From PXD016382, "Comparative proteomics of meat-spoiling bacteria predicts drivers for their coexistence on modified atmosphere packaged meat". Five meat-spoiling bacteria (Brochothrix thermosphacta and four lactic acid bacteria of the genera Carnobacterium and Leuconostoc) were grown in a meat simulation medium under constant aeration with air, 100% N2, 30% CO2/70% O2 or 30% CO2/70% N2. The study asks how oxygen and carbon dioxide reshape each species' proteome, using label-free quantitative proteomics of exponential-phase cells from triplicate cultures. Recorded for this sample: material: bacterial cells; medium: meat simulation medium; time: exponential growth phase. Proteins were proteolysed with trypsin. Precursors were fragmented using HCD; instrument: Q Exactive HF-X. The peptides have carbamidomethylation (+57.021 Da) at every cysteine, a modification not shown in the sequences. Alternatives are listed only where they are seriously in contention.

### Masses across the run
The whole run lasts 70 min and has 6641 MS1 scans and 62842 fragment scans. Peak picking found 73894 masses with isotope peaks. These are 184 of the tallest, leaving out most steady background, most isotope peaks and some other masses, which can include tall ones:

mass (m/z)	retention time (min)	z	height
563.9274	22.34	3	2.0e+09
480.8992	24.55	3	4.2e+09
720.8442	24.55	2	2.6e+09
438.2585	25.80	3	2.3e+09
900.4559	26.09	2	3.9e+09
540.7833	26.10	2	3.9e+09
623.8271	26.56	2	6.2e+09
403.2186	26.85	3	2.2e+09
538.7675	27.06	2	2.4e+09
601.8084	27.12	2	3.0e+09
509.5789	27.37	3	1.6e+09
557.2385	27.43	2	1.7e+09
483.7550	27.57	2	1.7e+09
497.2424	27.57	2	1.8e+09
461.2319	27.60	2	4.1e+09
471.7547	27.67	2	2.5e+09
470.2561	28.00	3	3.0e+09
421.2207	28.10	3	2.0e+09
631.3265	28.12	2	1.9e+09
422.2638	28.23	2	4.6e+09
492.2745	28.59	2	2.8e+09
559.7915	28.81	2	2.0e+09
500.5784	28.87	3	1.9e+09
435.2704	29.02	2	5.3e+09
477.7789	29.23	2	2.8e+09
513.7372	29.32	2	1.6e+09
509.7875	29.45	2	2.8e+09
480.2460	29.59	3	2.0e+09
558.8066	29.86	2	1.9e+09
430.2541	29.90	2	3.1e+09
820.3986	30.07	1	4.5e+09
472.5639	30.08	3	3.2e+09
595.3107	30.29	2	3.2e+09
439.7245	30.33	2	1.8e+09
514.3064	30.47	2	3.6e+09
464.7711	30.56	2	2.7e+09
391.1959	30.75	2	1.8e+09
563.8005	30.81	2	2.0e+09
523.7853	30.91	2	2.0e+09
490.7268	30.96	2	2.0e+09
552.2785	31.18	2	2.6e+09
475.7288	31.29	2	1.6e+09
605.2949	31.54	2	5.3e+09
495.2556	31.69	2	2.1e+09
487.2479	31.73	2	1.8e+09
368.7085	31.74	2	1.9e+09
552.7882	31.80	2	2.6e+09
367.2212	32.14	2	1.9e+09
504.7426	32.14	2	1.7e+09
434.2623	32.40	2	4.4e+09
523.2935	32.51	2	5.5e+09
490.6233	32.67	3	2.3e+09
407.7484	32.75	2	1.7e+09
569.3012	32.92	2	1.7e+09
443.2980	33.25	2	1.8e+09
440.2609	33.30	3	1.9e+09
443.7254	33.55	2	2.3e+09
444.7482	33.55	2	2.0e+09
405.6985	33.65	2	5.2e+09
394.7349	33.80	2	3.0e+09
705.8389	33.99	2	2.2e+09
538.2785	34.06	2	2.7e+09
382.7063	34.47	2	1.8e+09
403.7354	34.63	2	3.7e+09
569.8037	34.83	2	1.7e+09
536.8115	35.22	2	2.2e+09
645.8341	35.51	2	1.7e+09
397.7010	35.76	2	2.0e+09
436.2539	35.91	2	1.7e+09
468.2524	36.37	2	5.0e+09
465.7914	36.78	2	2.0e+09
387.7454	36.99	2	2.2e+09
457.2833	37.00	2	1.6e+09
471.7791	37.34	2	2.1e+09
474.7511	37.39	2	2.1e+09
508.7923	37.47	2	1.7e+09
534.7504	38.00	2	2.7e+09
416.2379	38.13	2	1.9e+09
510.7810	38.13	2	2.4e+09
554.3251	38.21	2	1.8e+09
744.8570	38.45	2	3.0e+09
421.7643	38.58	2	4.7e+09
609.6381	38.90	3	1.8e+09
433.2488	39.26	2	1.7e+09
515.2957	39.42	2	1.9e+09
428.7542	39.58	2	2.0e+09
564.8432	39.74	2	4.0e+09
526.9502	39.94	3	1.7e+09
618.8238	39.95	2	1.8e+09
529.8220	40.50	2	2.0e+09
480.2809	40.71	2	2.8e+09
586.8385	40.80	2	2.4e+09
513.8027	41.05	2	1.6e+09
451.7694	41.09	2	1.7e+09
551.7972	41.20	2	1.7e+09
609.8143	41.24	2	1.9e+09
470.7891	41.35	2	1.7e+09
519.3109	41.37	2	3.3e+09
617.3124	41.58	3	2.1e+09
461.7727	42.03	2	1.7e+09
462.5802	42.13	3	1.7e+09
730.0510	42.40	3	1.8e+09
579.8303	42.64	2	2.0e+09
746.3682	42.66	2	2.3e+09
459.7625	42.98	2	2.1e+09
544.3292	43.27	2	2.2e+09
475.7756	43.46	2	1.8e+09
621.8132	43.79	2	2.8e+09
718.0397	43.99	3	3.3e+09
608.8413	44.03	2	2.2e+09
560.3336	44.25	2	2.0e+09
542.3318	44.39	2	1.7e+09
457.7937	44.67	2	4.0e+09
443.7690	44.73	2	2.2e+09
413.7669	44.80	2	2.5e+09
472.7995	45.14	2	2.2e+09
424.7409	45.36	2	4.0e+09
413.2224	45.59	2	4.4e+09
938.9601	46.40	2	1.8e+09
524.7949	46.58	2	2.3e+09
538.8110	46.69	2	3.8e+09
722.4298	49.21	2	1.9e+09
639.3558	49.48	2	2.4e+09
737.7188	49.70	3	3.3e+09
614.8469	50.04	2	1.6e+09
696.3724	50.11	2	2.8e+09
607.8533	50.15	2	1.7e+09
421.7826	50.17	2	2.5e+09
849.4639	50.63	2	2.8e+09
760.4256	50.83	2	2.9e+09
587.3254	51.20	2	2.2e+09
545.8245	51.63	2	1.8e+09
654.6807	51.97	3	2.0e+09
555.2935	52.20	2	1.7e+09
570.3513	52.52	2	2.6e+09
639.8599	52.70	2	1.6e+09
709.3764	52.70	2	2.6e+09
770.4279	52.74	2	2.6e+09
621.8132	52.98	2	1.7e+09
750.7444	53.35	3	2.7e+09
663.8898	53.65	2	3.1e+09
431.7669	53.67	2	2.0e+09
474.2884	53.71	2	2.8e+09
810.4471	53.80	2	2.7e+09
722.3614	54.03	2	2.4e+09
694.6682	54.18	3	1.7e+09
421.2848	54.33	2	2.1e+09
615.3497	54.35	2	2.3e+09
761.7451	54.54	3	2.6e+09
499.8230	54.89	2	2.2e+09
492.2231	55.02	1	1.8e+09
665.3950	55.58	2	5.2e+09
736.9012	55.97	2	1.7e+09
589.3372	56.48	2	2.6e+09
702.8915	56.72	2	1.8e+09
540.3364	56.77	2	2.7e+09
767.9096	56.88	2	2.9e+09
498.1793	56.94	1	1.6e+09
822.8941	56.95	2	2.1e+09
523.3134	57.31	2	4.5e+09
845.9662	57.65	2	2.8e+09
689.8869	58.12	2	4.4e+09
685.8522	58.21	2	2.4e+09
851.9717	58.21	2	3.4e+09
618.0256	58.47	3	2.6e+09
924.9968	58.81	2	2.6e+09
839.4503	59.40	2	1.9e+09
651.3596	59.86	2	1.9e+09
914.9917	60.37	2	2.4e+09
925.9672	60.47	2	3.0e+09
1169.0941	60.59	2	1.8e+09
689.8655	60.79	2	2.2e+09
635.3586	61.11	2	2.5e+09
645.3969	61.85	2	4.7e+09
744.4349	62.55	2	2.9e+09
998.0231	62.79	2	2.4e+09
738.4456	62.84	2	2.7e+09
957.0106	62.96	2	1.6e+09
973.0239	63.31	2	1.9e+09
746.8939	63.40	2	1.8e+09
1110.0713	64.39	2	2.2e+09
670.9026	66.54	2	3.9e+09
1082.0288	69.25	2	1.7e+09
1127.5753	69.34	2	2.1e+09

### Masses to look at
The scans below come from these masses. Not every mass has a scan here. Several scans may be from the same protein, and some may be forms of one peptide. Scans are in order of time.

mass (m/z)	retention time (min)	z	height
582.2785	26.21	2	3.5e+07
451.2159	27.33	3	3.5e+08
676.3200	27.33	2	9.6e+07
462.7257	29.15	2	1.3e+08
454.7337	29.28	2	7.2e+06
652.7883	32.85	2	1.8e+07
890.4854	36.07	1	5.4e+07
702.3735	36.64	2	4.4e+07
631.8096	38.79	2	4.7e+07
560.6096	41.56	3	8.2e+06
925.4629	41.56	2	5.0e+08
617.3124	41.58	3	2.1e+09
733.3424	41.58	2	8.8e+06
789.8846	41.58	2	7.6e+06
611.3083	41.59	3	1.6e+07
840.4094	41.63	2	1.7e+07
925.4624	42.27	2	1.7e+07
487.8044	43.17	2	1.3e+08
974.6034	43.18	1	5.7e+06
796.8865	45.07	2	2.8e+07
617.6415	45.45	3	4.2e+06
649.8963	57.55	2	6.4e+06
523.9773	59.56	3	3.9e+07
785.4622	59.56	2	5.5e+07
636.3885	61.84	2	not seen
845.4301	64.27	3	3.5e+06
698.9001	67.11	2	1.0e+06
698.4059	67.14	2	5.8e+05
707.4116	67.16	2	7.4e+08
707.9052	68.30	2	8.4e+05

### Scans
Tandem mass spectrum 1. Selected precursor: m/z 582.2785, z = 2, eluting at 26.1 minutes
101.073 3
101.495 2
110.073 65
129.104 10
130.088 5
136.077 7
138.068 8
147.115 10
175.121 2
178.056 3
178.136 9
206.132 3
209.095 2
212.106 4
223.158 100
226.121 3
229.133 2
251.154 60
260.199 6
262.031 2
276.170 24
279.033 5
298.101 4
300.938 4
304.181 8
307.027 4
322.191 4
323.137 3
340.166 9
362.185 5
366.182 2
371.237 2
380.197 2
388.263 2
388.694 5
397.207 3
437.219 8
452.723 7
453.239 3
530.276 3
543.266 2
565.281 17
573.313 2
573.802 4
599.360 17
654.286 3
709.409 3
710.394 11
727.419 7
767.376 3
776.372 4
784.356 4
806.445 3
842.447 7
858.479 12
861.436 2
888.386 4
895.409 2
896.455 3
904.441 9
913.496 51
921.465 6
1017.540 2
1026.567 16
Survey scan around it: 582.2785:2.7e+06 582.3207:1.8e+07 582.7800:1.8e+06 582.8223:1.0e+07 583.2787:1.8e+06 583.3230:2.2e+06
Interpretation: HIEYETDTR (confidence 95%)
Protein: Elongation factor Tu (tuf, A0AAW9K5J9)
Annotation: {"y1": 175.121, "y2": 276.170, "y6": 784.356, "b2": 251.154, "b3": 380.197, "b4": 543.266, "b7": 888.386, "b3-H2O": 362.185, "a2": 223.158, "immonium H": 110.073, "immonium Y": 136.077}

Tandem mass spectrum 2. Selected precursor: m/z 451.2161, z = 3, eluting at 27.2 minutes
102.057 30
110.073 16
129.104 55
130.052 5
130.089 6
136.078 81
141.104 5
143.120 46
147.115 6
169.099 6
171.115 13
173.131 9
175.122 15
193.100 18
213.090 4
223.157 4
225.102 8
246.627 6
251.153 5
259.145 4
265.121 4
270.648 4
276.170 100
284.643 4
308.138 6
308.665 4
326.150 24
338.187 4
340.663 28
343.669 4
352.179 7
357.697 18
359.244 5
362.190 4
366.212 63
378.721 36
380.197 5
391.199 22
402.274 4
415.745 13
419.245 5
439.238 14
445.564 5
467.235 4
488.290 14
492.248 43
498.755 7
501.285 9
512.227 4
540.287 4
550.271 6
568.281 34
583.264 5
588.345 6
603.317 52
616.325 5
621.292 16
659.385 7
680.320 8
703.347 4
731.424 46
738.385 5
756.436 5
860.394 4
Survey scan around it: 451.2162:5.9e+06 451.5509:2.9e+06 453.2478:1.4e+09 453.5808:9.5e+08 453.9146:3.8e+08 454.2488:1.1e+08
Compared with scan 1, the neutral mass is about 188.08 Da heavier. Shared peaks include scan 1's y1 and y2. Moved by the same mass: that scan's b2 to 439.238 (b4 here), b3 to 568.281 (b5 here).
Interpretation: TSHIEYETDTR (confidence 99%)
Protein: Elongation factor Tu (tuf, A0AAW9K5J9)
Annotation: {"y1": 175.122, "y2": 276.170, "y3": 391.199, "y4": 492.248, "y4++": 246.627, "y5": 621.292, "b3": 326.150, "b4": 439.238, "b5": 568.281, "b5++": 284.643, "b7": 860.394, "y2-NH3": 259.145, "b3-H2O": 308.138, "b5-H2O": 550.271, "a5": 540.287, "int(SHI)": 338.187, "int(HIE-H2O)": 362.190, "int(HIE)": 380.197, "int(SHIE)": 467.235, "immonium E": 102.057, "immonium H": 110.073, "immonium Y": 136.078}

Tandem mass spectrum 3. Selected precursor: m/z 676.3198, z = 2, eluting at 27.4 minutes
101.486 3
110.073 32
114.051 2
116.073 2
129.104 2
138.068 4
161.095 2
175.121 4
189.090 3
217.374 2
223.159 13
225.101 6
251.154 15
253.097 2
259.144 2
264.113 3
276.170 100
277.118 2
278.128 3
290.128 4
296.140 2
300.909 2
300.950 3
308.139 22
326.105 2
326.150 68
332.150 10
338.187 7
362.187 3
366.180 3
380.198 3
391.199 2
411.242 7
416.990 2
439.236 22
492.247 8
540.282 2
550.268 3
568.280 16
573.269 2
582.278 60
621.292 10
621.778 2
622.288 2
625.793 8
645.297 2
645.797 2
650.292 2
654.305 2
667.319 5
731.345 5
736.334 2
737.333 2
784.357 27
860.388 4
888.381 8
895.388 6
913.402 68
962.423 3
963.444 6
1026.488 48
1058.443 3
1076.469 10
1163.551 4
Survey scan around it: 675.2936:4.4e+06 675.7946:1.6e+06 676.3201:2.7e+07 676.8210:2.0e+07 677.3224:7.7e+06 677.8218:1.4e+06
Same neutral mass as scan 2, in a different charge state and at about the same time. The peaks in common include that scan's b4, b5, b7, y1, y2, y3, y4 and y5.
Interpretation: TSHIEYETDTR (confidence 99%)
Protein: Elongation factor Tu (tuf, A0AAW9K5J9)
Annotation: {"y1": 175.121, "y2": 276.170, "y3": 391.199, "y4": 492.247, "y5": 621.292, "y6": 784.357, "y7": 913.402, "y8": 1026.488, "y9": 1163.551, "y9++": 582.278, "y10++": 625.793, "b2": 189.090, "b3": 326.150, "b4": 439.236, "b5": 568.280, "b6": 731.345, "b6++": 366.180, "b7": 860.388, "b9": 1076.469, "y2-NH3": 259.144, "y7-H2O": 895.388, "y9-H2O++": 573.269, "b3-H2O": 308.139, "b5-H2O": 550.268, "a2": 161.095, "a4": 411.242, "a5": 540.282, "precursor-H2O++": 667.319, "int(HI-CO)": 223.159, "int(SH)": 225.101, "int(HI)": 251.154, "int(SHI)": 338.187, "int(HIE-H2O)": 362.187, "int(HIE)": 380.198, "immonium H": 110.073}

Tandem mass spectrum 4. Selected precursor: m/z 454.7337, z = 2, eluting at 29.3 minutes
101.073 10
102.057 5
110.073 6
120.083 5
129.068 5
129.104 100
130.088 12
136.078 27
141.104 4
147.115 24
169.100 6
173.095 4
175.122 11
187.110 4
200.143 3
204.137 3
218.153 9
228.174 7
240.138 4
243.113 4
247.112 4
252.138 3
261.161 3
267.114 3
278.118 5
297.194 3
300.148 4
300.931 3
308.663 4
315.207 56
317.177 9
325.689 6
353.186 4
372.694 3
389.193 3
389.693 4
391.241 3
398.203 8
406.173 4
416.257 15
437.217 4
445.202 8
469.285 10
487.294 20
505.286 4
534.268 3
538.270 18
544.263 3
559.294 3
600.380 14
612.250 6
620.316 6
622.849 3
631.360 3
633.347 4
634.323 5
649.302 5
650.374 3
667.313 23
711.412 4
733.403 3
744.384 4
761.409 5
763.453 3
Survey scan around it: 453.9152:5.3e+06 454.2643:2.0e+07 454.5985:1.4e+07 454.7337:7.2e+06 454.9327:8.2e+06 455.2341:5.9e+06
Interpretation: [Acetyl]-AKETFDR (confidence 85%)
Protein: Elongation factor Tu (tuf, A0AAW9K5J9)
Annotation: {"y1": 175.122, "y3": 437.217, "y4": 538.270, "y5": 667.313, "y6++": 398.203, "y5-H2O": 649.302, "y6-NH3++": 389.693, "b3-H2O": 353.186, "immonium E": 102.057, "immonium F": 120.083}

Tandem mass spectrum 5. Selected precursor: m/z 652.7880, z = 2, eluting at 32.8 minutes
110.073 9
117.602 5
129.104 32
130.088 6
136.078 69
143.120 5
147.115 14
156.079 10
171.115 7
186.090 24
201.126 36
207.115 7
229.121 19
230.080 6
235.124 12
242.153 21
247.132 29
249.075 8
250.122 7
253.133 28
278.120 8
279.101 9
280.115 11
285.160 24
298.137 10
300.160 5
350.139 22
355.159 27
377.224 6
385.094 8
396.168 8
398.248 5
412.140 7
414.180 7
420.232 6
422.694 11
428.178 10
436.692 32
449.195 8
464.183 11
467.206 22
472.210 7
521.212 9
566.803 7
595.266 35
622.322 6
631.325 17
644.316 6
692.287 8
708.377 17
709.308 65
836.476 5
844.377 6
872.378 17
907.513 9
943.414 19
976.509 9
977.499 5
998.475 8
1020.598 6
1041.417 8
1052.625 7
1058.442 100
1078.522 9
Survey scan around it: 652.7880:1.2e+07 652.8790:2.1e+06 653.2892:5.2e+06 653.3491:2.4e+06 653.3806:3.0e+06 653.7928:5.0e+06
Interpretation: HGGGSAQNYADID (confidence 99%)
Protein: Elongation factor Tu (tuf, A0AAW9K5J9)
Annotation: {"y2": 247.132, "b5": 396.168, "b6": 467.206, "b7": 595.266, "b7++": 298.137, "b8": 709.308, "b8++": 355.159, "b9": 872.378, "b9++": 436.692, "b10": 943.414, "b10++": 472.210, "b11": 1058.442, "y2-H2O": 229.121, "b6-H2O": 449.195, "b8-NH3": 692.287, "b9-NH3++": 428.178, "b11-NH3": 1041.417, "b11-NH3++": 521.212, "a9": 844.377, "int(ADI)": 300.160, "int(YAD)": 350.139, "int(NYAD)": 464.183, "immonium H": 110.073, "immonium Y": 136.078}

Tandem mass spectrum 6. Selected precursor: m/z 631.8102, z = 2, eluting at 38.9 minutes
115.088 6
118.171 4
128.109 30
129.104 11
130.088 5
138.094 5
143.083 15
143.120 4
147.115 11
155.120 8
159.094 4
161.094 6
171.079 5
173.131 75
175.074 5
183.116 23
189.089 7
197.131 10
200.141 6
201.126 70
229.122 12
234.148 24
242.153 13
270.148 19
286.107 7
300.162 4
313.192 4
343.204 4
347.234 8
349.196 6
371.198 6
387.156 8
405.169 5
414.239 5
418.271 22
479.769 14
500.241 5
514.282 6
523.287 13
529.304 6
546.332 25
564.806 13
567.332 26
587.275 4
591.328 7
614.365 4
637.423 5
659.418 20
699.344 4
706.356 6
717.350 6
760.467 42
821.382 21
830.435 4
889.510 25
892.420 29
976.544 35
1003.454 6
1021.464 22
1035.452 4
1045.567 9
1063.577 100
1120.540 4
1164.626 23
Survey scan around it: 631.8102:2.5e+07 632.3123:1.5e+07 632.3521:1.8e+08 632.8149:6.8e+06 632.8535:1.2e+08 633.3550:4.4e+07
Interpretation: AAVEAN[Deamidated]DIEAMK (confidence 50%) / AAVEAN[Deamidated]DLEAMK (confidence 50%)
Protein: Chaperone protein DnaK (dnaK, A0AAW9JWT8)
Annotation under the best match: {"y1": 147.115, "y3": 349.196, "y5": 591.328, "y6": 706.356, "y7": 821.382, "y8": 892.420, "y9": 1021.464, "y10": 1120.540, "b2": 143.083, "b3": 242.153, "b4": 371.198, "y1-H2O": 129.104, "y1-NH3": 130.088, "y9-H2O": 1003.454, "a2": 115.088, "a4": 343.204}

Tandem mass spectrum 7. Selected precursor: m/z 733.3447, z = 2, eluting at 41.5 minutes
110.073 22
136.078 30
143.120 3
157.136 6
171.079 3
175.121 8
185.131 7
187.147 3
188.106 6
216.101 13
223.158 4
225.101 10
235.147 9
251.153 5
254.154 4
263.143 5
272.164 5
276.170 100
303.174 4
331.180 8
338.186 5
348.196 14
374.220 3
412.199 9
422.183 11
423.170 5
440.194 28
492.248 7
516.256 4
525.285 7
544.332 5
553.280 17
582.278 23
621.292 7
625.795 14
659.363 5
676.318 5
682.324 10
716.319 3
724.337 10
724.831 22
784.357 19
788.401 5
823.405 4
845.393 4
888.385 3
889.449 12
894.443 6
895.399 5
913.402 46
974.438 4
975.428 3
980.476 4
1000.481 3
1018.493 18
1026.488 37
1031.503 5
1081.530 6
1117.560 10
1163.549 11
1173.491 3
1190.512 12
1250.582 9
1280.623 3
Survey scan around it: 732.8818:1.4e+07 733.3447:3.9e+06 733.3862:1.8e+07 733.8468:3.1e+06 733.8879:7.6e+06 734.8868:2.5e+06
Against scan 2, the neutral mass is about 114.05 Da heavier. Recurring here: that scan's y1, y2, y4 and y5. Moved by the same mass: that scan's b3 to 440.194 (b4 here), b4 to 553.280 (b5 here), b5 to 682.324 (b6 here), b7 to 974.438 (b8 here).
Interpretation: NTSHIEYETDTR (confidence 99%)
Protein: Elongation factor Tu (tuf, A0AAW9K5J9)
Annotation: {"y1": 175.121, "y2": 276.170, "y4": 492.248, "y5": 621.292, "y6": 784.357, "y7": 913.402, "y8": 1026.488, "y9": 1163.549, "y9++": 582.278, "y10": 1250.582, "y10++": 625.795, "y11++": 676.318, "b2": 216.101, "b4": 440.194, "b5": 553.280, "b6": 682.324, "b7": 845.393, "b8": 974.438, "b10": 1190.512, "y7-H2O": 895.399, "b4-H2O": 422.183, "b4-NH3": 423.170, "b10-NH3": 1173.491, "a2": 188.106, "a4": 412.199, "a5": 525.285, "precursor-H2O++": 724.337, "precursor-NH3++": 724.831, "int(HI-CO)": 223.158, "int(SH)": 225.101, "int(HI)": 251.153, "int(SHI)": 338.186, "immonium H": 110.073, "immonium Y": 136.078}

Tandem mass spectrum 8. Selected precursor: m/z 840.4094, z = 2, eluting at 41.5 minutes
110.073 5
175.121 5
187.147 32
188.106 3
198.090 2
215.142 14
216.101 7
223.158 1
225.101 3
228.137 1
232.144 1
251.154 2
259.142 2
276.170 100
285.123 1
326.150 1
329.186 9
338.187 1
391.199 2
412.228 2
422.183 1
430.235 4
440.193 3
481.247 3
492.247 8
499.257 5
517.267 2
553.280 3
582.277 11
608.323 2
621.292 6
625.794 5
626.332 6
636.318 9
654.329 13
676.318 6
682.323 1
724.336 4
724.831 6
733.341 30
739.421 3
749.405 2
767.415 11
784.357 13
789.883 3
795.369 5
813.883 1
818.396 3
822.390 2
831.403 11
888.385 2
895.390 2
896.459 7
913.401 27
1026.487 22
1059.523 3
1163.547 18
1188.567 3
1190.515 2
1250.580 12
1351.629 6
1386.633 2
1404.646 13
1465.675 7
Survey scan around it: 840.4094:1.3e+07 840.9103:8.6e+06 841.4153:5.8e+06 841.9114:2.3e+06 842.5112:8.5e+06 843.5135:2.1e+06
Against scan 7, the neutral mass is about 214.13 Da heavier. Recurring here: that scan's y6, y7, y8, y9, y9++, y10, y10++ and y11++. Shifted by that mass: scan 7's b2 to 430.235 (b4 here), b4 to 654.329 (b6 here), b5 to 767.415 (b7 here), b6 to 896.459 (b8 here), b7 to 1059.523 (b9 here).
Interpretation: TINTSHIEYETDTR (confidence 99%)
Protein: Elongation factor Tu (tuf, A0AAW9K5J9)
Annotation: {"y1": 175.121, "y2": 276.170, "y3": 391.199, "y4": 492.247, "y5": 621.292, "y6": 784.357, "y7": 913.401, "y8": 1026.487, "y9": 1163.547, "y9++": 582.277, "y10": 1250.580, "y10++": 625.794, "y11": 1351.629, "y11++": 676.318, "y12": 1465.675, "y12++": 733.341, "y13++": 789.883, "b2": 215.142, "b3": 329.186, "b4": 430.235, "b5": 517.267, "b6": 654.329, "b7": 767.415, "b8": 896.459, "b9": 1059.523, "b10": 1188.567, "b12": 1404.646, "y2-NH3": 259.142, "y7-H2O": 895.390, "y12-H2O++": 724.336, "y12-NH3++": 724.831, "b4-H2O": 412.228, "b5-H2O": 499.257, "b6-H2O": 636.318, "b7-H2O": 749.405, "b12-H2O": 1386.633, "a2": 187.147, "a6": 626.332, "a7": 739.421, "precursor-H2O++": 831.403, "int(NT-CO)": 188.106, "int(NT-H2O)": 198.090, "int(NT)": 216.101, "int(HI-CO)": 223.158, "int(SH)": 225.101, "int(IN)": 228.137, "int(HI)": 251.154, "int(TSH)": 326.150, "int(SHI)": 338.187, "int(NTSH)": 440.193, "immonium H": 110.073}

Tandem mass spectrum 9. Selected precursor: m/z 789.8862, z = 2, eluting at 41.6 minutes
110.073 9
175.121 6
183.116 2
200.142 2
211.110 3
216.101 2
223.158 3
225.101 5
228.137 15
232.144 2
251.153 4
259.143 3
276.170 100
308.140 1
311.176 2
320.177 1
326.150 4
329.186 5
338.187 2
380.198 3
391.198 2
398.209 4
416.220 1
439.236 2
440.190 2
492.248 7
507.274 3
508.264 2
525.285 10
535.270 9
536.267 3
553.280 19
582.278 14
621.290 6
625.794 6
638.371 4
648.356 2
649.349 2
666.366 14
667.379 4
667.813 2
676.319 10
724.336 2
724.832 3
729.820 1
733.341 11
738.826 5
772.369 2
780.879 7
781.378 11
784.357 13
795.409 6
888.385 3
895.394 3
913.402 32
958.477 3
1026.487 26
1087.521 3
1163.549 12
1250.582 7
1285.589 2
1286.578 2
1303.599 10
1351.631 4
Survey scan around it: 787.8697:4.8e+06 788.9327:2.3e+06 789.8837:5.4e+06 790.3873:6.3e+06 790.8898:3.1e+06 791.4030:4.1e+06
Against scan 8, this peptide measures about 101.05 Da lighter. The peaks in common include that scan's y8, y9, y9++, y10, y10++, y11, y11++ and y12++. Shifted by that mass: that scan's b3 to 228.137 (b2 here), b4 to 329.186 (b3 here), b5 to 416.220 (b4 here), b6 to 553.280 (b5 here), b7 to 666.366 (b6 here).
Interpretation: INTSHIEYETDTR (confidence 99%)
Protein: Elongation factor Tu (tuf, A0AAW9K5J9)
Annotation: {"y1": 175.121, "y2": 276.170, "y3": 391.198, "y4": 492.248, "y5": 621.290, "y6": 784.357, "y7": 913.402, "y8": 1026.487, "y9": 1163.549, "y9++": 582.278, "y10": 1250.582, "y10++": 625.794, "y11": 1351.631, "y11++": 676.319, "y12++": 733.341, "b2": 228.137, "b3": 329.186, "b4": 416.220, "b5": 553.280, "b6": 666.366, "b7": 795.409, "b7++": 398.209, "b8": 958.477, "b9": 1087.521, "b11": 1303.599, "y2-NH3": 259.143, "y7-H2O": 895.394, "y12-H2O++": 724.336, "y12-NH3++": 724.832, "b2-NH3": 211.110, "b3-H2O": 311.176, "b5-H2O": 535.270, "b6-H2O": 648.356, "b11-H2O": 1285.589, "b11-NH3": 1286.578, "a2": 200.142, "a5": 525.285, "a6": 638.371, "precursor-H2O++": 780.879, "precursor-NH3++": 781.378, "int(NT)": 216.101, "int(HI-CO)": 223.158, "int(SH)": 225.101, "int(HI)": 251.153, "int(TSH-H2O)": 308.140, "int(SHI-H2O)": 320.177, "int(TSH)": 326.150, "int(SHI)": 338.187, "int(HIE)": 380.198, "int(TSHI)": 439.236, "immonium H": 110.073}

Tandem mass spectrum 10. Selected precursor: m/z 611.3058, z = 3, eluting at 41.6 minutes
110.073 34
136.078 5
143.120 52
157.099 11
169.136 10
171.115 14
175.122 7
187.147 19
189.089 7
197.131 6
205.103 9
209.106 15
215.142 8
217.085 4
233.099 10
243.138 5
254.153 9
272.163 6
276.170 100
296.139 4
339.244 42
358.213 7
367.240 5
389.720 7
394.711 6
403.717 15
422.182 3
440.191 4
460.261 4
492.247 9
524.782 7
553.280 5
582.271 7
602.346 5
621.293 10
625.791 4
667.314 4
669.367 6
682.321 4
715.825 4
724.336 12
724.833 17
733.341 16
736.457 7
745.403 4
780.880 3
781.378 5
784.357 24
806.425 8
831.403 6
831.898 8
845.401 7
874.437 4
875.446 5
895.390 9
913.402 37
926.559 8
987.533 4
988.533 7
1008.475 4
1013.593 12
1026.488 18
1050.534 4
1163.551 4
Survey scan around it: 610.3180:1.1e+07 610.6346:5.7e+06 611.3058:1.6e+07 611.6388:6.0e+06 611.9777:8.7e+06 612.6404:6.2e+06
Compared with scan 8, the neutral mass is about 152.09 Da heavier. The peaks in common include scan 8's y2, y4, y5, y6, y7, y8, y9 and y10++. Moved by the same mass: that scan's b5 to 669.367 (b7 here), b6 to 806.425 (b8 here).
Interpretation: GITINT[Dehydrated]SHIEYETDTR (confidence 85%) / GITINTS[Dehydrated]HIEYETDTR (confidence 5%)
Protein: Elongation factor Tu (tuf, A0AAW9K5J9)
Annotation under the best match: {"y1": 175.122, "y2": 276.170, "y4": 492.247, "y5": 621.293, "y6": 784.357, "y7": 913.402, "y8": 1026.488, "y9": 1163.551, "y10++": 625.791, "y11++": 667.314, "y12++": 724.336, "y13++": 780.880, "y14++": 831.403, "b2": 171.115, "b3": 272.163, "b7": 669.367, "b8": 806.425, "b8++": 403.717, "b9++": 460.261, "b10++": 524.782, "y7-H2O": 895.390, "y8-H2O": 1008.475, "y12-NH3++": 715.825, "b3-H2O": 254.153, "b4-H2O": 367.240, "b8-H2O++": 394.711, "a2": 143.120, "int(IT-CO)": 187.147, "int(TD-CO)": 189.089, "int(IT-H2O)": 197.131, "int(IT)": 215.142, "int(TD)": 217.085, "int(IE)": 243.138, "int(NT[Dehydrated]SH)": 422.182, "immonium H": 110.073, "immonium Y": 136.078, "y12++ isotope": 724.833, "y13++ isotope": 781.378, "y14++ isotope": 831.898}

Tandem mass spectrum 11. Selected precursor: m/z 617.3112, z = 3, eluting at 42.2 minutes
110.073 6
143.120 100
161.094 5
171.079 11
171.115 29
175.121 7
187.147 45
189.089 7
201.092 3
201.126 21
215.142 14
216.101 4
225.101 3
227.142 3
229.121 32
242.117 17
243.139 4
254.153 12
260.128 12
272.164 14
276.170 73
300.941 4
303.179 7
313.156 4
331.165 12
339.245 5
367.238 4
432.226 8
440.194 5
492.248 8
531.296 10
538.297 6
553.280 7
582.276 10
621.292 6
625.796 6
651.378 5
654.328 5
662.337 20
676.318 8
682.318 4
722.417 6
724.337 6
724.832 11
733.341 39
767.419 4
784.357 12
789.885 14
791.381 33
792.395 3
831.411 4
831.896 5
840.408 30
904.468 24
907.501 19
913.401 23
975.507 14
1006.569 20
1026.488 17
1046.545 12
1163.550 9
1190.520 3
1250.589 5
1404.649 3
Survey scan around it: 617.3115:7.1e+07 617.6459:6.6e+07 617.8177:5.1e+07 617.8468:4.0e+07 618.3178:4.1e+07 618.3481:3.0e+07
Relative to scan 10, the neutral mass is about 18.02 Da heavier. The peaks in common include that scan's y2, y4, y5, y6, y7, y8, y9 and y10++. Shifted by that mass, divided by the ion's charge: scan 10's y11++ to 676.318, y12++ to 733.341, y13++ to 789.885, y14++ to 840.408.
Interpretation: GITINTSHIEYETDTR (confidence 99%)
Protein: Elongation factor Tu (tuf, A0AAW9K5J9)
Annotation: {"y1": 175.121, "y2": 276.170, "y4": 492.248, "y5": 621.292, "y6": 784.357, "y7": 913.401, "y8": 1026.488, "y9": 1163.550, "y9++": 582.276, "y10": 1250.589, "y10++": 625.796, "y11++": 676.318, "y12++": 733.341, "y13++": 789.885, "y14++": 840.408, "b2": 171.115, "b3": 272.164, "y12-H2O++": 724.337, "y12-NH3++": 724.832, "y14-H2O++": 831.411, "y14-NH3++": 831.896, "b3-H2O": 254.153, "b4-H2O": 367.238, "a2": 143.120, "int(IT-CO)": 187.147, "int(IT)": 215.142, "int(NT)": 216.101, "int(SH)": 225.101, "int(IE)": 243.139, "int(NTSH)": 440.194, "immonium H": 110.073}
Likely also present: TSAALEMVEQR, charge 2, m/z 617.82; its peaks: b2 189.089, b3 260.128, y2 303.179, b4 331.165, y3 432.226, y4 531.296, y5 662.337, y6 791.381, y7 904.468, y8 975.507, y9 1046.545

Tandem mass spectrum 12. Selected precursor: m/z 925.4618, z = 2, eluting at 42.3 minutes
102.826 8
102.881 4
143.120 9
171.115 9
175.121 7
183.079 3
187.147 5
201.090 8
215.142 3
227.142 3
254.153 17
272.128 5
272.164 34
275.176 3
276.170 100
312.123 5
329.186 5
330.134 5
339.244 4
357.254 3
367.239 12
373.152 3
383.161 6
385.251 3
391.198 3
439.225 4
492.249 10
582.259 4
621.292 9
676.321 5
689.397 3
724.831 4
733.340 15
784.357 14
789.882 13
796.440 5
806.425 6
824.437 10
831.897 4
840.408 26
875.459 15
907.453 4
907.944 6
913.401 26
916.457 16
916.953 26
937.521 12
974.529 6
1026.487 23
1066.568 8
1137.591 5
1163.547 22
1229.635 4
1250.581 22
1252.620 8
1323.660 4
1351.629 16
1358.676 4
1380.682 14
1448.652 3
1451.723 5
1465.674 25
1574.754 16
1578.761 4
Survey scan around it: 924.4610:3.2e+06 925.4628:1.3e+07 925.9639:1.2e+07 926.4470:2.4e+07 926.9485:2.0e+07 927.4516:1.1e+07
Same neutral mass as scan 11, in a different charge state and at about the same time. Shared peaks include that scan's y7, y8, y9, y10, y11++, y12++, y13++ and y14++.
Interpretation: GITINTSHIEYETDTR (confidence 99%)
Protein: Elongation factor Tu (tuf, A0AAW9K5J9)
Annotation: {"y1": 175.121, "y2": 276.170, "y3": 391.198, "y4": 492.249, "y5": 621.292, "y6": 784.357, "y7": 913.401, "y8": 1026.487, "y9": 1163.547, "y10": 1250.581, "y11": 1351.629, "y11++": 676.321, "y12": 1465.674, "y12++": 733.340, "y13": 1578.761, "y13++": 789.882, "y14++": 840.408, "b2": 171.115, "b3": 272.164, "b4": 385.251, "b8": 824.437, "b9": 937.521, "b10": 1066.568, "b11": 1229.635, "b12": 1358.676, "b14": 1574.754, "y12-NH3": 1448.652, "y12-NH3++": 724.831, "y14-NH3++": 831.897, "b3-H2O": 254.153, "b4-H2O": 367.239, "b8-H2O": 806.425, "a2": 143.120, "a4": 357.254, "a8": 796.440, "precursor-H2O++": 916.457, "precursor-NH3++": 916.953, "int(IT-CO)": 187.147, "int(IT)": 215.142, "int(TIN)": 329.186}
Likely also present: EAEAAGADYVGESDLVQK, charge 2, m/z 926.45; its peaks: b2 201.090, y2 275.176, b3 330.134, y6 689.397, y8 875.459, y9 974.529, y10 1137.591, y11 1252.620, y12 1323.660, y13 1380.682, y14 1451.723

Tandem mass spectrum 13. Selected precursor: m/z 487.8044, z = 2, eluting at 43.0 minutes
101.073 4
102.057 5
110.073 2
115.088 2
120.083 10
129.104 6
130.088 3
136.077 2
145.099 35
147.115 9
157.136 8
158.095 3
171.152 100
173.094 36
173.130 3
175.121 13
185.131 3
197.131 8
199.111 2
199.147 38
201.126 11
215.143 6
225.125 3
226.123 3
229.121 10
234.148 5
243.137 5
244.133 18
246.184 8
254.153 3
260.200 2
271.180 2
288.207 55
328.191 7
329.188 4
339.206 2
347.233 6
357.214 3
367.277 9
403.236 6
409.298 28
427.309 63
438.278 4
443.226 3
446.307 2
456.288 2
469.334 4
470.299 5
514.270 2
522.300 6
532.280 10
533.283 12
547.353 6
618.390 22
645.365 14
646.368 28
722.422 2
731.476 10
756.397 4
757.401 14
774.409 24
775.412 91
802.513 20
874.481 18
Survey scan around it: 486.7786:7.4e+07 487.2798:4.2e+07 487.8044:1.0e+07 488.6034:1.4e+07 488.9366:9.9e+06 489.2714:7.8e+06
Interpretation: TAAIATVLSK (confidence 99%)
Protein: Elongation factor Tu (tuf, A0AAW9K5J9)
Annotation: {"y1": 147.115, "y2": 234.148, "y3": 347.233, "y4": 446.307, "y5": 547.353, "y6": 618.390, "y7": 731.476, "y8": 802.513, "b2": 173.094, "b3": 244.133, "b4": 357.214, "y1-H2O": 129.104, "y1-NH3": 130.088, "b3-H2O": 226.123, "b4-H2O": 339.206, "a2": 145.099}

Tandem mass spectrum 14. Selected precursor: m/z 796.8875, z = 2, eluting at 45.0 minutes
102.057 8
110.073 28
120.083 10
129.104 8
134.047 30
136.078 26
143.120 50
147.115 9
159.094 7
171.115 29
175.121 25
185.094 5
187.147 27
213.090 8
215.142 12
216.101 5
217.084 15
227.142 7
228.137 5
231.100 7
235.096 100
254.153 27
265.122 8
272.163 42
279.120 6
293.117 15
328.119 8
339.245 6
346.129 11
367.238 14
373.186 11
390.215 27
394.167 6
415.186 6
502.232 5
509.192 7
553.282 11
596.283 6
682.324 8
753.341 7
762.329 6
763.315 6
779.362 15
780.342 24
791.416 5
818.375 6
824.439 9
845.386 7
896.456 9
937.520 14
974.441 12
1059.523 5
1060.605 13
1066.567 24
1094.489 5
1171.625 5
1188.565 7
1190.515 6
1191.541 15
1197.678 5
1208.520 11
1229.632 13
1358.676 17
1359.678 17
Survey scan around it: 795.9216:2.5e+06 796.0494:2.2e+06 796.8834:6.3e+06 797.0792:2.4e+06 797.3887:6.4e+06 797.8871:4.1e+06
Compared with scan 12, this peptide measures about 257.15 Da lighter. Recurring here: that scan's b2, b3, b8, b9, b10, b11 and b12. Shifted by that mass: that scan's y3 to 134.047 (y1 here), y4 to 235.096 (y2 here), y12 to 1208.520 (y10 here).
Interpretation: GITINTSHIEYETD (confidence 99%)
Protein: Elongation factor Tu (tuf, A0AAW9K5J9)
Annotation: {"y1": 134.047, "y2": 235.096, "y10": 1208.520, "b2": 171.115, "b3": 272.163, "b8": 824.439, "b9": 937.520, "b10": 1066.567, "b11": 1229.632, "b12": 1358.676, "y2-H2O": 217.084, "y3-H2O": 346.129, "y4-H2O": 509.192, "y10-H2O": 1190.515, "b3-H2O": 254.153, "b4-H2O": 367.238, "a2": 143.120, "int(IT-CO)": 187.147, "int(ET-H2O)": 213.090, "int(IT)": 215.142, "int(NT)": 216.101, "int(IN)": 228.137, "int(ET)": 231.100, "int(EY-CO)": 265.122, "int(EY)": 293.117, "int(YET)": 394.167, "immonium E": 102.057, "immonium H": 110.073, "immonium Y": 136.078, "b12 isotope": 1359.678}

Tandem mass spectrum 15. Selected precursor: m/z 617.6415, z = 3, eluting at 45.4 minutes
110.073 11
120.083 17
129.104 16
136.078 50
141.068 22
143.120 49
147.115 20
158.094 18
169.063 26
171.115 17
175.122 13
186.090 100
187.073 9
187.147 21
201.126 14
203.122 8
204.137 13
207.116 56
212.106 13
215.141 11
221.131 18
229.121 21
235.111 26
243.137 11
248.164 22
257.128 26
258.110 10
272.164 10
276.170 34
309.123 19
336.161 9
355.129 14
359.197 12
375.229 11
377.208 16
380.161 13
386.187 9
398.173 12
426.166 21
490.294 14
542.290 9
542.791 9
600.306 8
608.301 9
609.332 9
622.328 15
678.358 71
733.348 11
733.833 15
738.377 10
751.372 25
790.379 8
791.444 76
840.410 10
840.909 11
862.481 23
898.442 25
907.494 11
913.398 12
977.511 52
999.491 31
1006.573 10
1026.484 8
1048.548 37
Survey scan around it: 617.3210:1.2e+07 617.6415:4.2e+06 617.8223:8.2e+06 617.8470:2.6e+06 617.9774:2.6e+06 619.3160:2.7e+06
Against scan 11, the neutral mass is about 0.99 Da heavier. The peaks in common include that scan's b2, b3, y1, y2, y7 and y8. Moved by the same mass, divided by the ion's charge: scan 11's y12++ to 733.833, y13++ to 790.379, y14++ to 840.909.
Interpretation: GITIN[Deamidated]TSHIEYETDTR (confidence 60%)
Protein: Elongation factor Tu (tuf, A0AAW9K5J9), if the peptide is right
Annotation: {"y1": 175.122, "y2": 276.170, "y7": 913.398, "y8": 1026.484, "y12++": 733.833, "y13++": 790.379, "y14++": 840.909, "b2": 171.115, "b3": 272.164, "y1-NH3": 158.094, "a2": 143.120, "immonium H": 110.073, "immonium Y": 136.078}

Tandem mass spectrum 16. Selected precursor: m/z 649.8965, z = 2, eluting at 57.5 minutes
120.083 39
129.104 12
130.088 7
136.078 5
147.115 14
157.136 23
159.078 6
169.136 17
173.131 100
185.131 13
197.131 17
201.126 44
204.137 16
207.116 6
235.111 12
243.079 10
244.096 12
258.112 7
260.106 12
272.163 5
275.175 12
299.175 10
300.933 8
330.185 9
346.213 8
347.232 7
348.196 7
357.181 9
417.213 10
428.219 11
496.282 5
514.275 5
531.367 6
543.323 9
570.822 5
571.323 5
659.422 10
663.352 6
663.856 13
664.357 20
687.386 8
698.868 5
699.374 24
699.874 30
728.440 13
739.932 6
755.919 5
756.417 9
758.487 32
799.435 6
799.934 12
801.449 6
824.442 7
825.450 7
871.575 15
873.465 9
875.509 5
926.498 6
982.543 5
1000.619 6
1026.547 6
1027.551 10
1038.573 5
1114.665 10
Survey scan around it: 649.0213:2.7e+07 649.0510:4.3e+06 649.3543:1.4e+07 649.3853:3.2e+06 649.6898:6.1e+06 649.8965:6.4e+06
Interpretation: ALNEIVQALTVK (confidence 99%)
Protein: Chaperone protein DnaK (dnaK, A0AAW9JWT8)
Annotation: {"y1": 147.115, "y3": 347.232, "y6": 659.422, "y7": 758.487, "y8": 871.575, "y9": 1000.619, "y10": 1114.665, "b2": 185.131, "b3": 299.175, "b4": 428.219, "y1-H2O": 129.104, "y1-NH3": 130.088, "a2": 157.136}

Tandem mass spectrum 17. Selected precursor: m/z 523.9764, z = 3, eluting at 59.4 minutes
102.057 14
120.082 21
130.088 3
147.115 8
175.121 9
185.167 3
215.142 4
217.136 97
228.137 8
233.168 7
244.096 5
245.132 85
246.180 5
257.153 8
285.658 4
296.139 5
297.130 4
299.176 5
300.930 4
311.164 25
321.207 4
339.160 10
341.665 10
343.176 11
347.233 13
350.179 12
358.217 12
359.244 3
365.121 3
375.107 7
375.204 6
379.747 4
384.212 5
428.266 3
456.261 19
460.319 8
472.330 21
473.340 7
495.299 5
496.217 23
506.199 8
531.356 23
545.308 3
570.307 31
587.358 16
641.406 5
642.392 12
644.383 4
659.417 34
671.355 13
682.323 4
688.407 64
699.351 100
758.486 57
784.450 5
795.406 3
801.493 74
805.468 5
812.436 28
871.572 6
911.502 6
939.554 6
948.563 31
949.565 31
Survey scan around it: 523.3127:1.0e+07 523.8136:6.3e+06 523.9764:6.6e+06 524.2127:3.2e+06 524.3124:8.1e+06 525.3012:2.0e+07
Relative to scan 16, this peptide measures about 271.13 Da heavier. The peaks in common include scan 16's y1, y3, y6, y7 and y8. Shifted by that mass: scan 16's b2 to 456.261 (b4 here), b3 to 570.307 (b5 here), b4 to 699.351 (b6 here).
Interpretation: RDALNEIVQALTVK (confidence 99%)
Protein: Chaperone protein DnaK (dnaK, A0AAW9JWT8)
Annotation: {"y1": 147.115, "y3": 347.233, "y4": 460.319, "y5": 531.356, "y6": 659.417, "y7": 758.486, "y7++": 379.747, "y8": 871.572, "b3": 343.176, "b4": 456.261, "b5": 570.307, "b5++": 285.658, "b6": 699.351, "b6++": 350.179, "b7": 812.436, "b8": 911.502, "y1-NH3": 130.088, "y6-H2O": 641.406, "y6-NH3": 642.392, "y6-H2O++": 321.207, "b6-NH3": 682.323, "b6-NH3++": 341.665, "b7-NH3": 795.406, "a4": 428.266, "a6": 671.355, "int(ALN)": 299.176, "immonium E": 102.057}
Likely also present: PFITDILAR, charge 2, m/z 523.31; its peaks: y1 175.121, b2 245.132, b3 358.217, y3 359.244, y4 472.330, y5 587.358, y6 688.407, y7 801.493, y8 948.563

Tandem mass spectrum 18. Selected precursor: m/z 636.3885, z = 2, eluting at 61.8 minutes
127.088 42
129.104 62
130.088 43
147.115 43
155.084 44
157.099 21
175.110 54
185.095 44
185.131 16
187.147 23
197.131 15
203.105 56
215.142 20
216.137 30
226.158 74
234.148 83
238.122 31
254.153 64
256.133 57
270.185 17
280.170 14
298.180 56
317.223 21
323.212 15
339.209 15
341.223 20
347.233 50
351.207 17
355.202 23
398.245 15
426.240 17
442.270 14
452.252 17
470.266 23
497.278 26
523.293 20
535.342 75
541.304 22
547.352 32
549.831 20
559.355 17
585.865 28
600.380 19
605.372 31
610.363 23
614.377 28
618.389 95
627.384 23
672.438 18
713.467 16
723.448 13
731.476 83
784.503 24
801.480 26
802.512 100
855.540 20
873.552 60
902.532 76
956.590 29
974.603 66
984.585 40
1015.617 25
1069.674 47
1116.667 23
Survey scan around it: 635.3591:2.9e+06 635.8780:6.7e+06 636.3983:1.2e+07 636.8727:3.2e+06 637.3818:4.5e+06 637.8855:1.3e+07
Interpretation: TTLT[Dehydrated]AAIATVLSK (confidence 30%)
Protein: Elongation factor Tu (tuf, A0AAW9K5J9), if the peptide is right
Annotation: {"y1": 147.115, "y2": 234.148, "y3": 347.233, "y5": 547.352, "y6": 618.389, "y7": 731.476, "y8": 802.512, "y9": 873.552, "y10": 956.590, "y11": 1069.674, "y11++": 535.342, "y12++": 585.865, "b2": 203.105, "b5": 470.266, "b6": 541.304, "y1-H2O": 129.104, "y1-NH3": 130.088, "y2-H2O": 216.137, "y6-H2O": 600.380, "y7-H2O": 713.467, "y8-H2O": 784.503, "y9-H2O": 855.540, "b2-H2O": 185.095, "b3-H2O": 298.180, "b5-H2O": 452.252, "b6-H2O": 523.293, "a2": 175.110, "a5": 442.270, "precursor-H2O++": 627.384, "int(T[Dehydrated]A-CO)": 127.088, "int(T[Dehydrated]A)": 155.084, "int(AI)": 185.131, "int(TL-CO)": 187.147, "int(LT[Dehydrated])": 197.131, "int(TL)": 215.142, "int(LT[Dehydrated]AA)": 339.209}

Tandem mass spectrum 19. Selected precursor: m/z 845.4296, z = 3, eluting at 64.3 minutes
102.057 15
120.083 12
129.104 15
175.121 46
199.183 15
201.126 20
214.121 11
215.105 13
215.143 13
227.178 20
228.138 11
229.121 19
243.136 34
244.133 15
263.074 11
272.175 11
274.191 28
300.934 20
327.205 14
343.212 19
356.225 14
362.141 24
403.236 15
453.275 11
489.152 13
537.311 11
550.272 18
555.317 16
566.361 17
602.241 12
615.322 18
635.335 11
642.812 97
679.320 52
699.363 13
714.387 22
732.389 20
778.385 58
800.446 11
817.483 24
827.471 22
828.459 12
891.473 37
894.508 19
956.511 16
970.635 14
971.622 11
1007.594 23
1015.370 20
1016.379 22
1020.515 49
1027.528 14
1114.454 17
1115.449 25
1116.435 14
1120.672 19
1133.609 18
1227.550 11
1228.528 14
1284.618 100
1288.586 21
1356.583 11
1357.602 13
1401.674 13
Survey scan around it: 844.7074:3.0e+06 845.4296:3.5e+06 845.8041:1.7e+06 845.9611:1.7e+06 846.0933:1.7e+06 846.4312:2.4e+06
Interpretation: LNKVDMVDDEELLELVEM[Oxidation]EVR (confidence 99%)
Protein: Elongation factor Tu (tuf, A0AAW9K5J9)
Annotation: {"y1": 175.121, "y2": 274.191, "y3": 403.236, "y4": 550.272, "y5": 679.320, "y6": 778.385, "y7": 891.473, "y8": 1020.515, "y9": 1133.609, "b2": 228.138, "b7": 800.446, "b11": 1288.586, "b12": 1401.674, "y5-CH4SO": 615.322, "y6-CH4SO": 714.387, "y7-CH4SO": 827.471, "y8-CH4SO": 956.511, "int(ELL)": 356.225, "int(DDEE)": 489.152, "immonium E": 102.057}

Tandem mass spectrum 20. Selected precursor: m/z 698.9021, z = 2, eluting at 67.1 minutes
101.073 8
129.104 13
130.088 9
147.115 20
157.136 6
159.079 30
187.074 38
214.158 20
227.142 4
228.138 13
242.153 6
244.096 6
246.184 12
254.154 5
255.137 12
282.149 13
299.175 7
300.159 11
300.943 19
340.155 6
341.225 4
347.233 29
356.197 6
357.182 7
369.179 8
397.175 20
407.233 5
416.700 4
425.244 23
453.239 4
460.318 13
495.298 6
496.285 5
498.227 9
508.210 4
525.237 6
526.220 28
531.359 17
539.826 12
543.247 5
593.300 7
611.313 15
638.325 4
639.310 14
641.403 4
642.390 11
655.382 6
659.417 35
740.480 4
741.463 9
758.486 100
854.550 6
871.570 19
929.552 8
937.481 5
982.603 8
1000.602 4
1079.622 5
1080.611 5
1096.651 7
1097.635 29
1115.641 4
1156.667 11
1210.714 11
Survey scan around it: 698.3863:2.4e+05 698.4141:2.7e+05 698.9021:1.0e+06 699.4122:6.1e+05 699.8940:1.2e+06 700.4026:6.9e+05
Compared with scan 16, the neutral mass is about 98.01 Da heavier. Recurring here: that scan's y1, y3, y6, y7 and y8. Moved by the same mass: that scan's b4 to 526.220 (b5 here).
Interpretation: DALN[Ammonia-loss]EIVQALTVK (confidence 75%)
Protein: Chaperone protein DnaK (dnaK, A0AAW9JWT8), if the peptide is right
Annotation: {"y1": 147.115, "y2": 246.184, "y3": 347.233, "y4": 460.318, "y5": 531.359, "y6": 659.417, "y7": 758.486, "y8": 871.570, "y10": 1097.635, "y11": 1210.714, "b2": 187.074, "b3": 300.159, "b4": 397.175, "b5": 526.220, "b6": 639.310, "b9": 937.481, "y1-H2O": 129.104, "y1-NH3": 130.088, "y6-H2O": 641.403, "y6-NH3": 642.390, "y7-H2O": 740.480, "y7-NH3": 741.463, "y8-NH3": 854.550, "y9-H2O": 982.603, "y10-H2O": 1079.622, "y10-NH3": 1080.611, "b3-H2O": 282.149, "b5-H2O": 508.210, "a2": 159.079, "a4": 369.179, "a5": 498.227, "a6": 611.313, "int(VQ)": 228.138, "int(VQA)": 299.175, "int(LN[Ammonia-loss]E)": 340.155, "int(IVQ)": 341.225, "int(LN[Ammonia-loss]EI)": 453.239, "immonium Q": 101.073}

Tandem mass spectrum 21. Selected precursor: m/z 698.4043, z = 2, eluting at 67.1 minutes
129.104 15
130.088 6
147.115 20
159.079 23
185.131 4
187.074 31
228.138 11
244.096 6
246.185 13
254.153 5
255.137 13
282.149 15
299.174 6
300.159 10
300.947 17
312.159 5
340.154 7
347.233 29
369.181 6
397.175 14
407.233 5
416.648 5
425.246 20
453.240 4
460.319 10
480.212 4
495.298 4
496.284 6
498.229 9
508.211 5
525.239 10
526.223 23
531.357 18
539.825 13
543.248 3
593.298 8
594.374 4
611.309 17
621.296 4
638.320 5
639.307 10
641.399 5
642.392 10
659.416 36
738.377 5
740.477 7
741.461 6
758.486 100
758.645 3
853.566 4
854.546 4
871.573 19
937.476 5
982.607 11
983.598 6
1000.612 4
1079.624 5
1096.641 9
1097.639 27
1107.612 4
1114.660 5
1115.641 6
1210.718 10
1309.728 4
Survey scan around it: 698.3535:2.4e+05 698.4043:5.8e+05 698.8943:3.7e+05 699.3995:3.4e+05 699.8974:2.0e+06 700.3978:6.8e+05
Relative to scan 16, the neutral mass is about 97.02 Da heavier. The peaks in common include that scan's y1, y3, y6, y7 and y8. Moved by the same mass: scan 16's b4 to 525.239 (b5 here).
Interpretation: DALNE[Dehydrated]IVQALTVK (confidence 65%) / D[Dehydrated]ALNEIVQALTVK (confidence 15%)
Protein: Chaperone protein DnaK (dnaK, A0AAW9JWT8), if the peptide is right
Annotation under the best match: {"y1": 147.115, "y2": 246.185, "y3": 347.233, "y4": 460.319, "y5": 531.357, "y6": 659.416, "y7": 758.486, "y8": 871.573, "y9": 982.607, "y10": 1096.641, "b2": 187.074, "b3": 300.159, "b5": 525.239, "b6": 638.320, "y1-H2O": 129.104, "y1-NH3": 130.088, "y6-NH3": 642.392, "y7-H2O": 740.477, "y7-NH3": 741.461, "y8-H2O": 853.566, "y8-NH3": 854.546, "y10-NH3": 1079.624, "y10-H2O++": 539.825, "b3-H2O": 282.149, "b4-NH3": 397.175, "b5-NH3": 508.211, "b6-NH3": 621.296, "a2": 159.079, "int(AL)": 185.131, "int(LN)": 228.138, "int(ALN)": 299.174}

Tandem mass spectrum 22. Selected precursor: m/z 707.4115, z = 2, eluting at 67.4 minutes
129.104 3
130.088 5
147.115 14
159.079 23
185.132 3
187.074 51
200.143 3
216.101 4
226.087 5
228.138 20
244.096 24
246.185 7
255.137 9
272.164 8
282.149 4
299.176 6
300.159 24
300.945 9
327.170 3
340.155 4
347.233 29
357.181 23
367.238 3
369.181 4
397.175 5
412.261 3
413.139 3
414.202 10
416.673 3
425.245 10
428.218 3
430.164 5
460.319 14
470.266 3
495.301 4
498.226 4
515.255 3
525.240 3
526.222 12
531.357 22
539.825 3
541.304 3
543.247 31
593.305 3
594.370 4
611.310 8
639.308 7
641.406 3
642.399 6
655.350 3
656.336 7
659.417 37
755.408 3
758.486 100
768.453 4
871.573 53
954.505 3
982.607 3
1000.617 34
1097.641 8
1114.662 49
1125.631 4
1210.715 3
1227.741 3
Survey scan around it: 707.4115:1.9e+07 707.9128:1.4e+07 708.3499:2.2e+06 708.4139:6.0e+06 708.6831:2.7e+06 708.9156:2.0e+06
Relative to scan 16, the neutral mass is about 115.03 Da heavier. Shared peaks include that scan's y1, y3, y6, y7, y8, y9 and y10. Shifted by that mass: scan 16's b2 to 300.159 (b3 here), b3 to 414.202 (b4 here), b4 to 543.247 (b5 here).
Interpretation: DALNEIVQALTVK (confidence 99%)
Protein: Chaperone protein DnaK (dnaK, A0AAW9JWT8)
Annotation: {"y1": 147.115, "y2": 246.185, "y3": 347.233, "y4": 460.319, "y5": 531.357, "y6": 659.417, "y7": 758.486, "y8": 871.573, "y9": 1000.617, "y10": 1114.662, "y11": 1227.741, "b2": 187.074, "b3": 300.159, "b4": 414.202, "b5": 543.247, "b6": 656.336, "b7": 755.408, "b9": 954.505, "y1-H2O": 129.104, "y1-NH3": 130.088, "y6-H2O": 641.406, "y9-H2O": 982.607, "y10-NH3": 1097.641, "y11-NH3": 1210.715, "b3-H2O": 282.149, "b4-NH3": 397.175, "b5-H2O": 525.240, "b5-NH3": 526.222, "b6-NH3": 639.308, "a2": 159.079, "a3": 272.164, "a5": 515.255, "int(AL)": 185.132, "int(LN-CO)": 200.143, "int(NE-CO)": 216.101, "int(NE-H2O)": 226.087, "int(LN)": 228.138, "int(NE)": 244.096, "int(ALN)": 299.176, "int(LNE)": 357.181, "int(IVQA)": 412.261, "int(ALNE)": 428.218, "int(LNEI)": 470.266}

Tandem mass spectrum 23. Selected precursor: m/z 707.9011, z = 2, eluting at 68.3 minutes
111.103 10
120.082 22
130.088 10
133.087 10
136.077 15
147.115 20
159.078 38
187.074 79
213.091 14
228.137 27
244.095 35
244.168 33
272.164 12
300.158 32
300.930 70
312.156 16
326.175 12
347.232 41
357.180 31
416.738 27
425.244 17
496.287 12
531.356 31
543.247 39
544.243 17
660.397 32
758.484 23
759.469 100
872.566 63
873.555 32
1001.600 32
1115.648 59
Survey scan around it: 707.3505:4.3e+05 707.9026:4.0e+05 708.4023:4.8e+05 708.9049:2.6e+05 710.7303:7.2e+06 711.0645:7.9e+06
Against scan 22, this peptide measures about 0.98 Da heavier. Recurring here: that scan's b2, b3, b5, y1, y3 and y5. Shifted by that mass: scan 22's y6 to 660.397, y7 to 759.469, y9 to 1001.600, y10 to 1115.648.
Interpretation: DALNEIVQ[Deamidated]ALTVK (confidence 99%)
Protein: Chaperone protein DnaK (dnaK, A0AAW9JWT8)
Annotation: {"y1": 147.115, "y3": 347.232, "y5": 531.356, "y6": 660.397, "y7": 759.469, "y9": 1001.600, "y10": 1115.648, "b2": 187.074, "b3": 300.158, "b5": 543.247, "y1-NH3": 130.088, "a2": 159.078, "a3": 272.164, "int(LN)": 228.137, "int(NE)": 244.095, "int(LNE)": 357.180}

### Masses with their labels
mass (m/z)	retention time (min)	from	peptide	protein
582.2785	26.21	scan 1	HIEYETDTR	tuf
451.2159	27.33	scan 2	TSHIEYETDTR	tuf
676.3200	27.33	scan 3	TSHIEYETDTR	tuf
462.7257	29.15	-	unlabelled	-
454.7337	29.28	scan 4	[Acetyl]-AKETFDR	tuf
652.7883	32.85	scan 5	HGGGSAQNYADID	tuf
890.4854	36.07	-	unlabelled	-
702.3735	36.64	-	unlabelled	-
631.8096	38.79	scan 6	AAVEAN[Deamidated]DIEAMK (I or L uncertain)	dnaK
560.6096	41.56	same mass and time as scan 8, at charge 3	TINTSHIEYETDTR	tuf
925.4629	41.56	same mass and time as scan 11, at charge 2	GITINTSHIEYETDTR	tuf
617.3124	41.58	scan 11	GITINTSHIEYETDTR	tuf
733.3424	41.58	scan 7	NTSHIEYETDTR	tuf
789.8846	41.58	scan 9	INTSHIEYETDTR	tuf
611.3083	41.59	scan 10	GITINT[Dehydrated]SHIEYETDTR (site uncertain)	tuf
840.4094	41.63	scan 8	TINTSHIEYETDTR	tuf
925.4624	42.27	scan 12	GITINTSHIEYETDTR	tuf
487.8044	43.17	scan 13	TAAIATVLSK	tuf
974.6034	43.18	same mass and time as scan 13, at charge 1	TAAIATVLSK	tuf
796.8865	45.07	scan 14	GITINTSHIEYETD	tuf
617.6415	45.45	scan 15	GITIN[Deamidated]TSHIEYETDTR (uncertain)	tuf, if the peptide is right
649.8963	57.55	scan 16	ALNEIVQALTVK	dnaK
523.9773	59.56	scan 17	RDALNEIVQALTVK	dnaK
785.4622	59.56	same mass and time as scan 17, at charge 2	RDALNEIVQALTVK	dnaK
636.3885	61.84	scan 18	TTLT[Dehydrated]AAIATVLSK (only a guess)	tuf, if the peptide is right
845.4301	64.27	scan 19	LNKVDMVDDEELLELVEM[Oxidation]EVR	tuf
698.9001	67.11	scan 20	DALN[Ammonia-loss]EIVQALTVK (uncertain)	dnaK, if the peptide is right
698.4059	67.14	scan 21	DALNE[Dehydrated]IVQALTVK (uncertain)	dnaK, if the peptide is right
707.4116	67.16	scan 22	DALNEIVQALTVK	dnaK
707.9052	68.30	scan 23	DALNEIVQ[Deamidated]ALTVK	dnaK

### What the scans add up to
- Scans 1, 2, 3, 4, 5, 7, 8, 9, 10, 11, 12, 13, 14 and 19: 11 peptides of Elongation factor Tu (tuf, A0AAW9K5J9). These scans cover residues 2-8, 29-51, 60-75 and 135-155 of its 298 residues. Scans 15 and 18 may belong here too.
- Scans 6, 16, 17, 22 and 23: 4 peptides of Chaperone protein DnaK (dnaK, A0AAW9JWT8). These scans cover residues 545-556 and 559-572 of its 610 residues. Scans 20 and 21 may belong here too.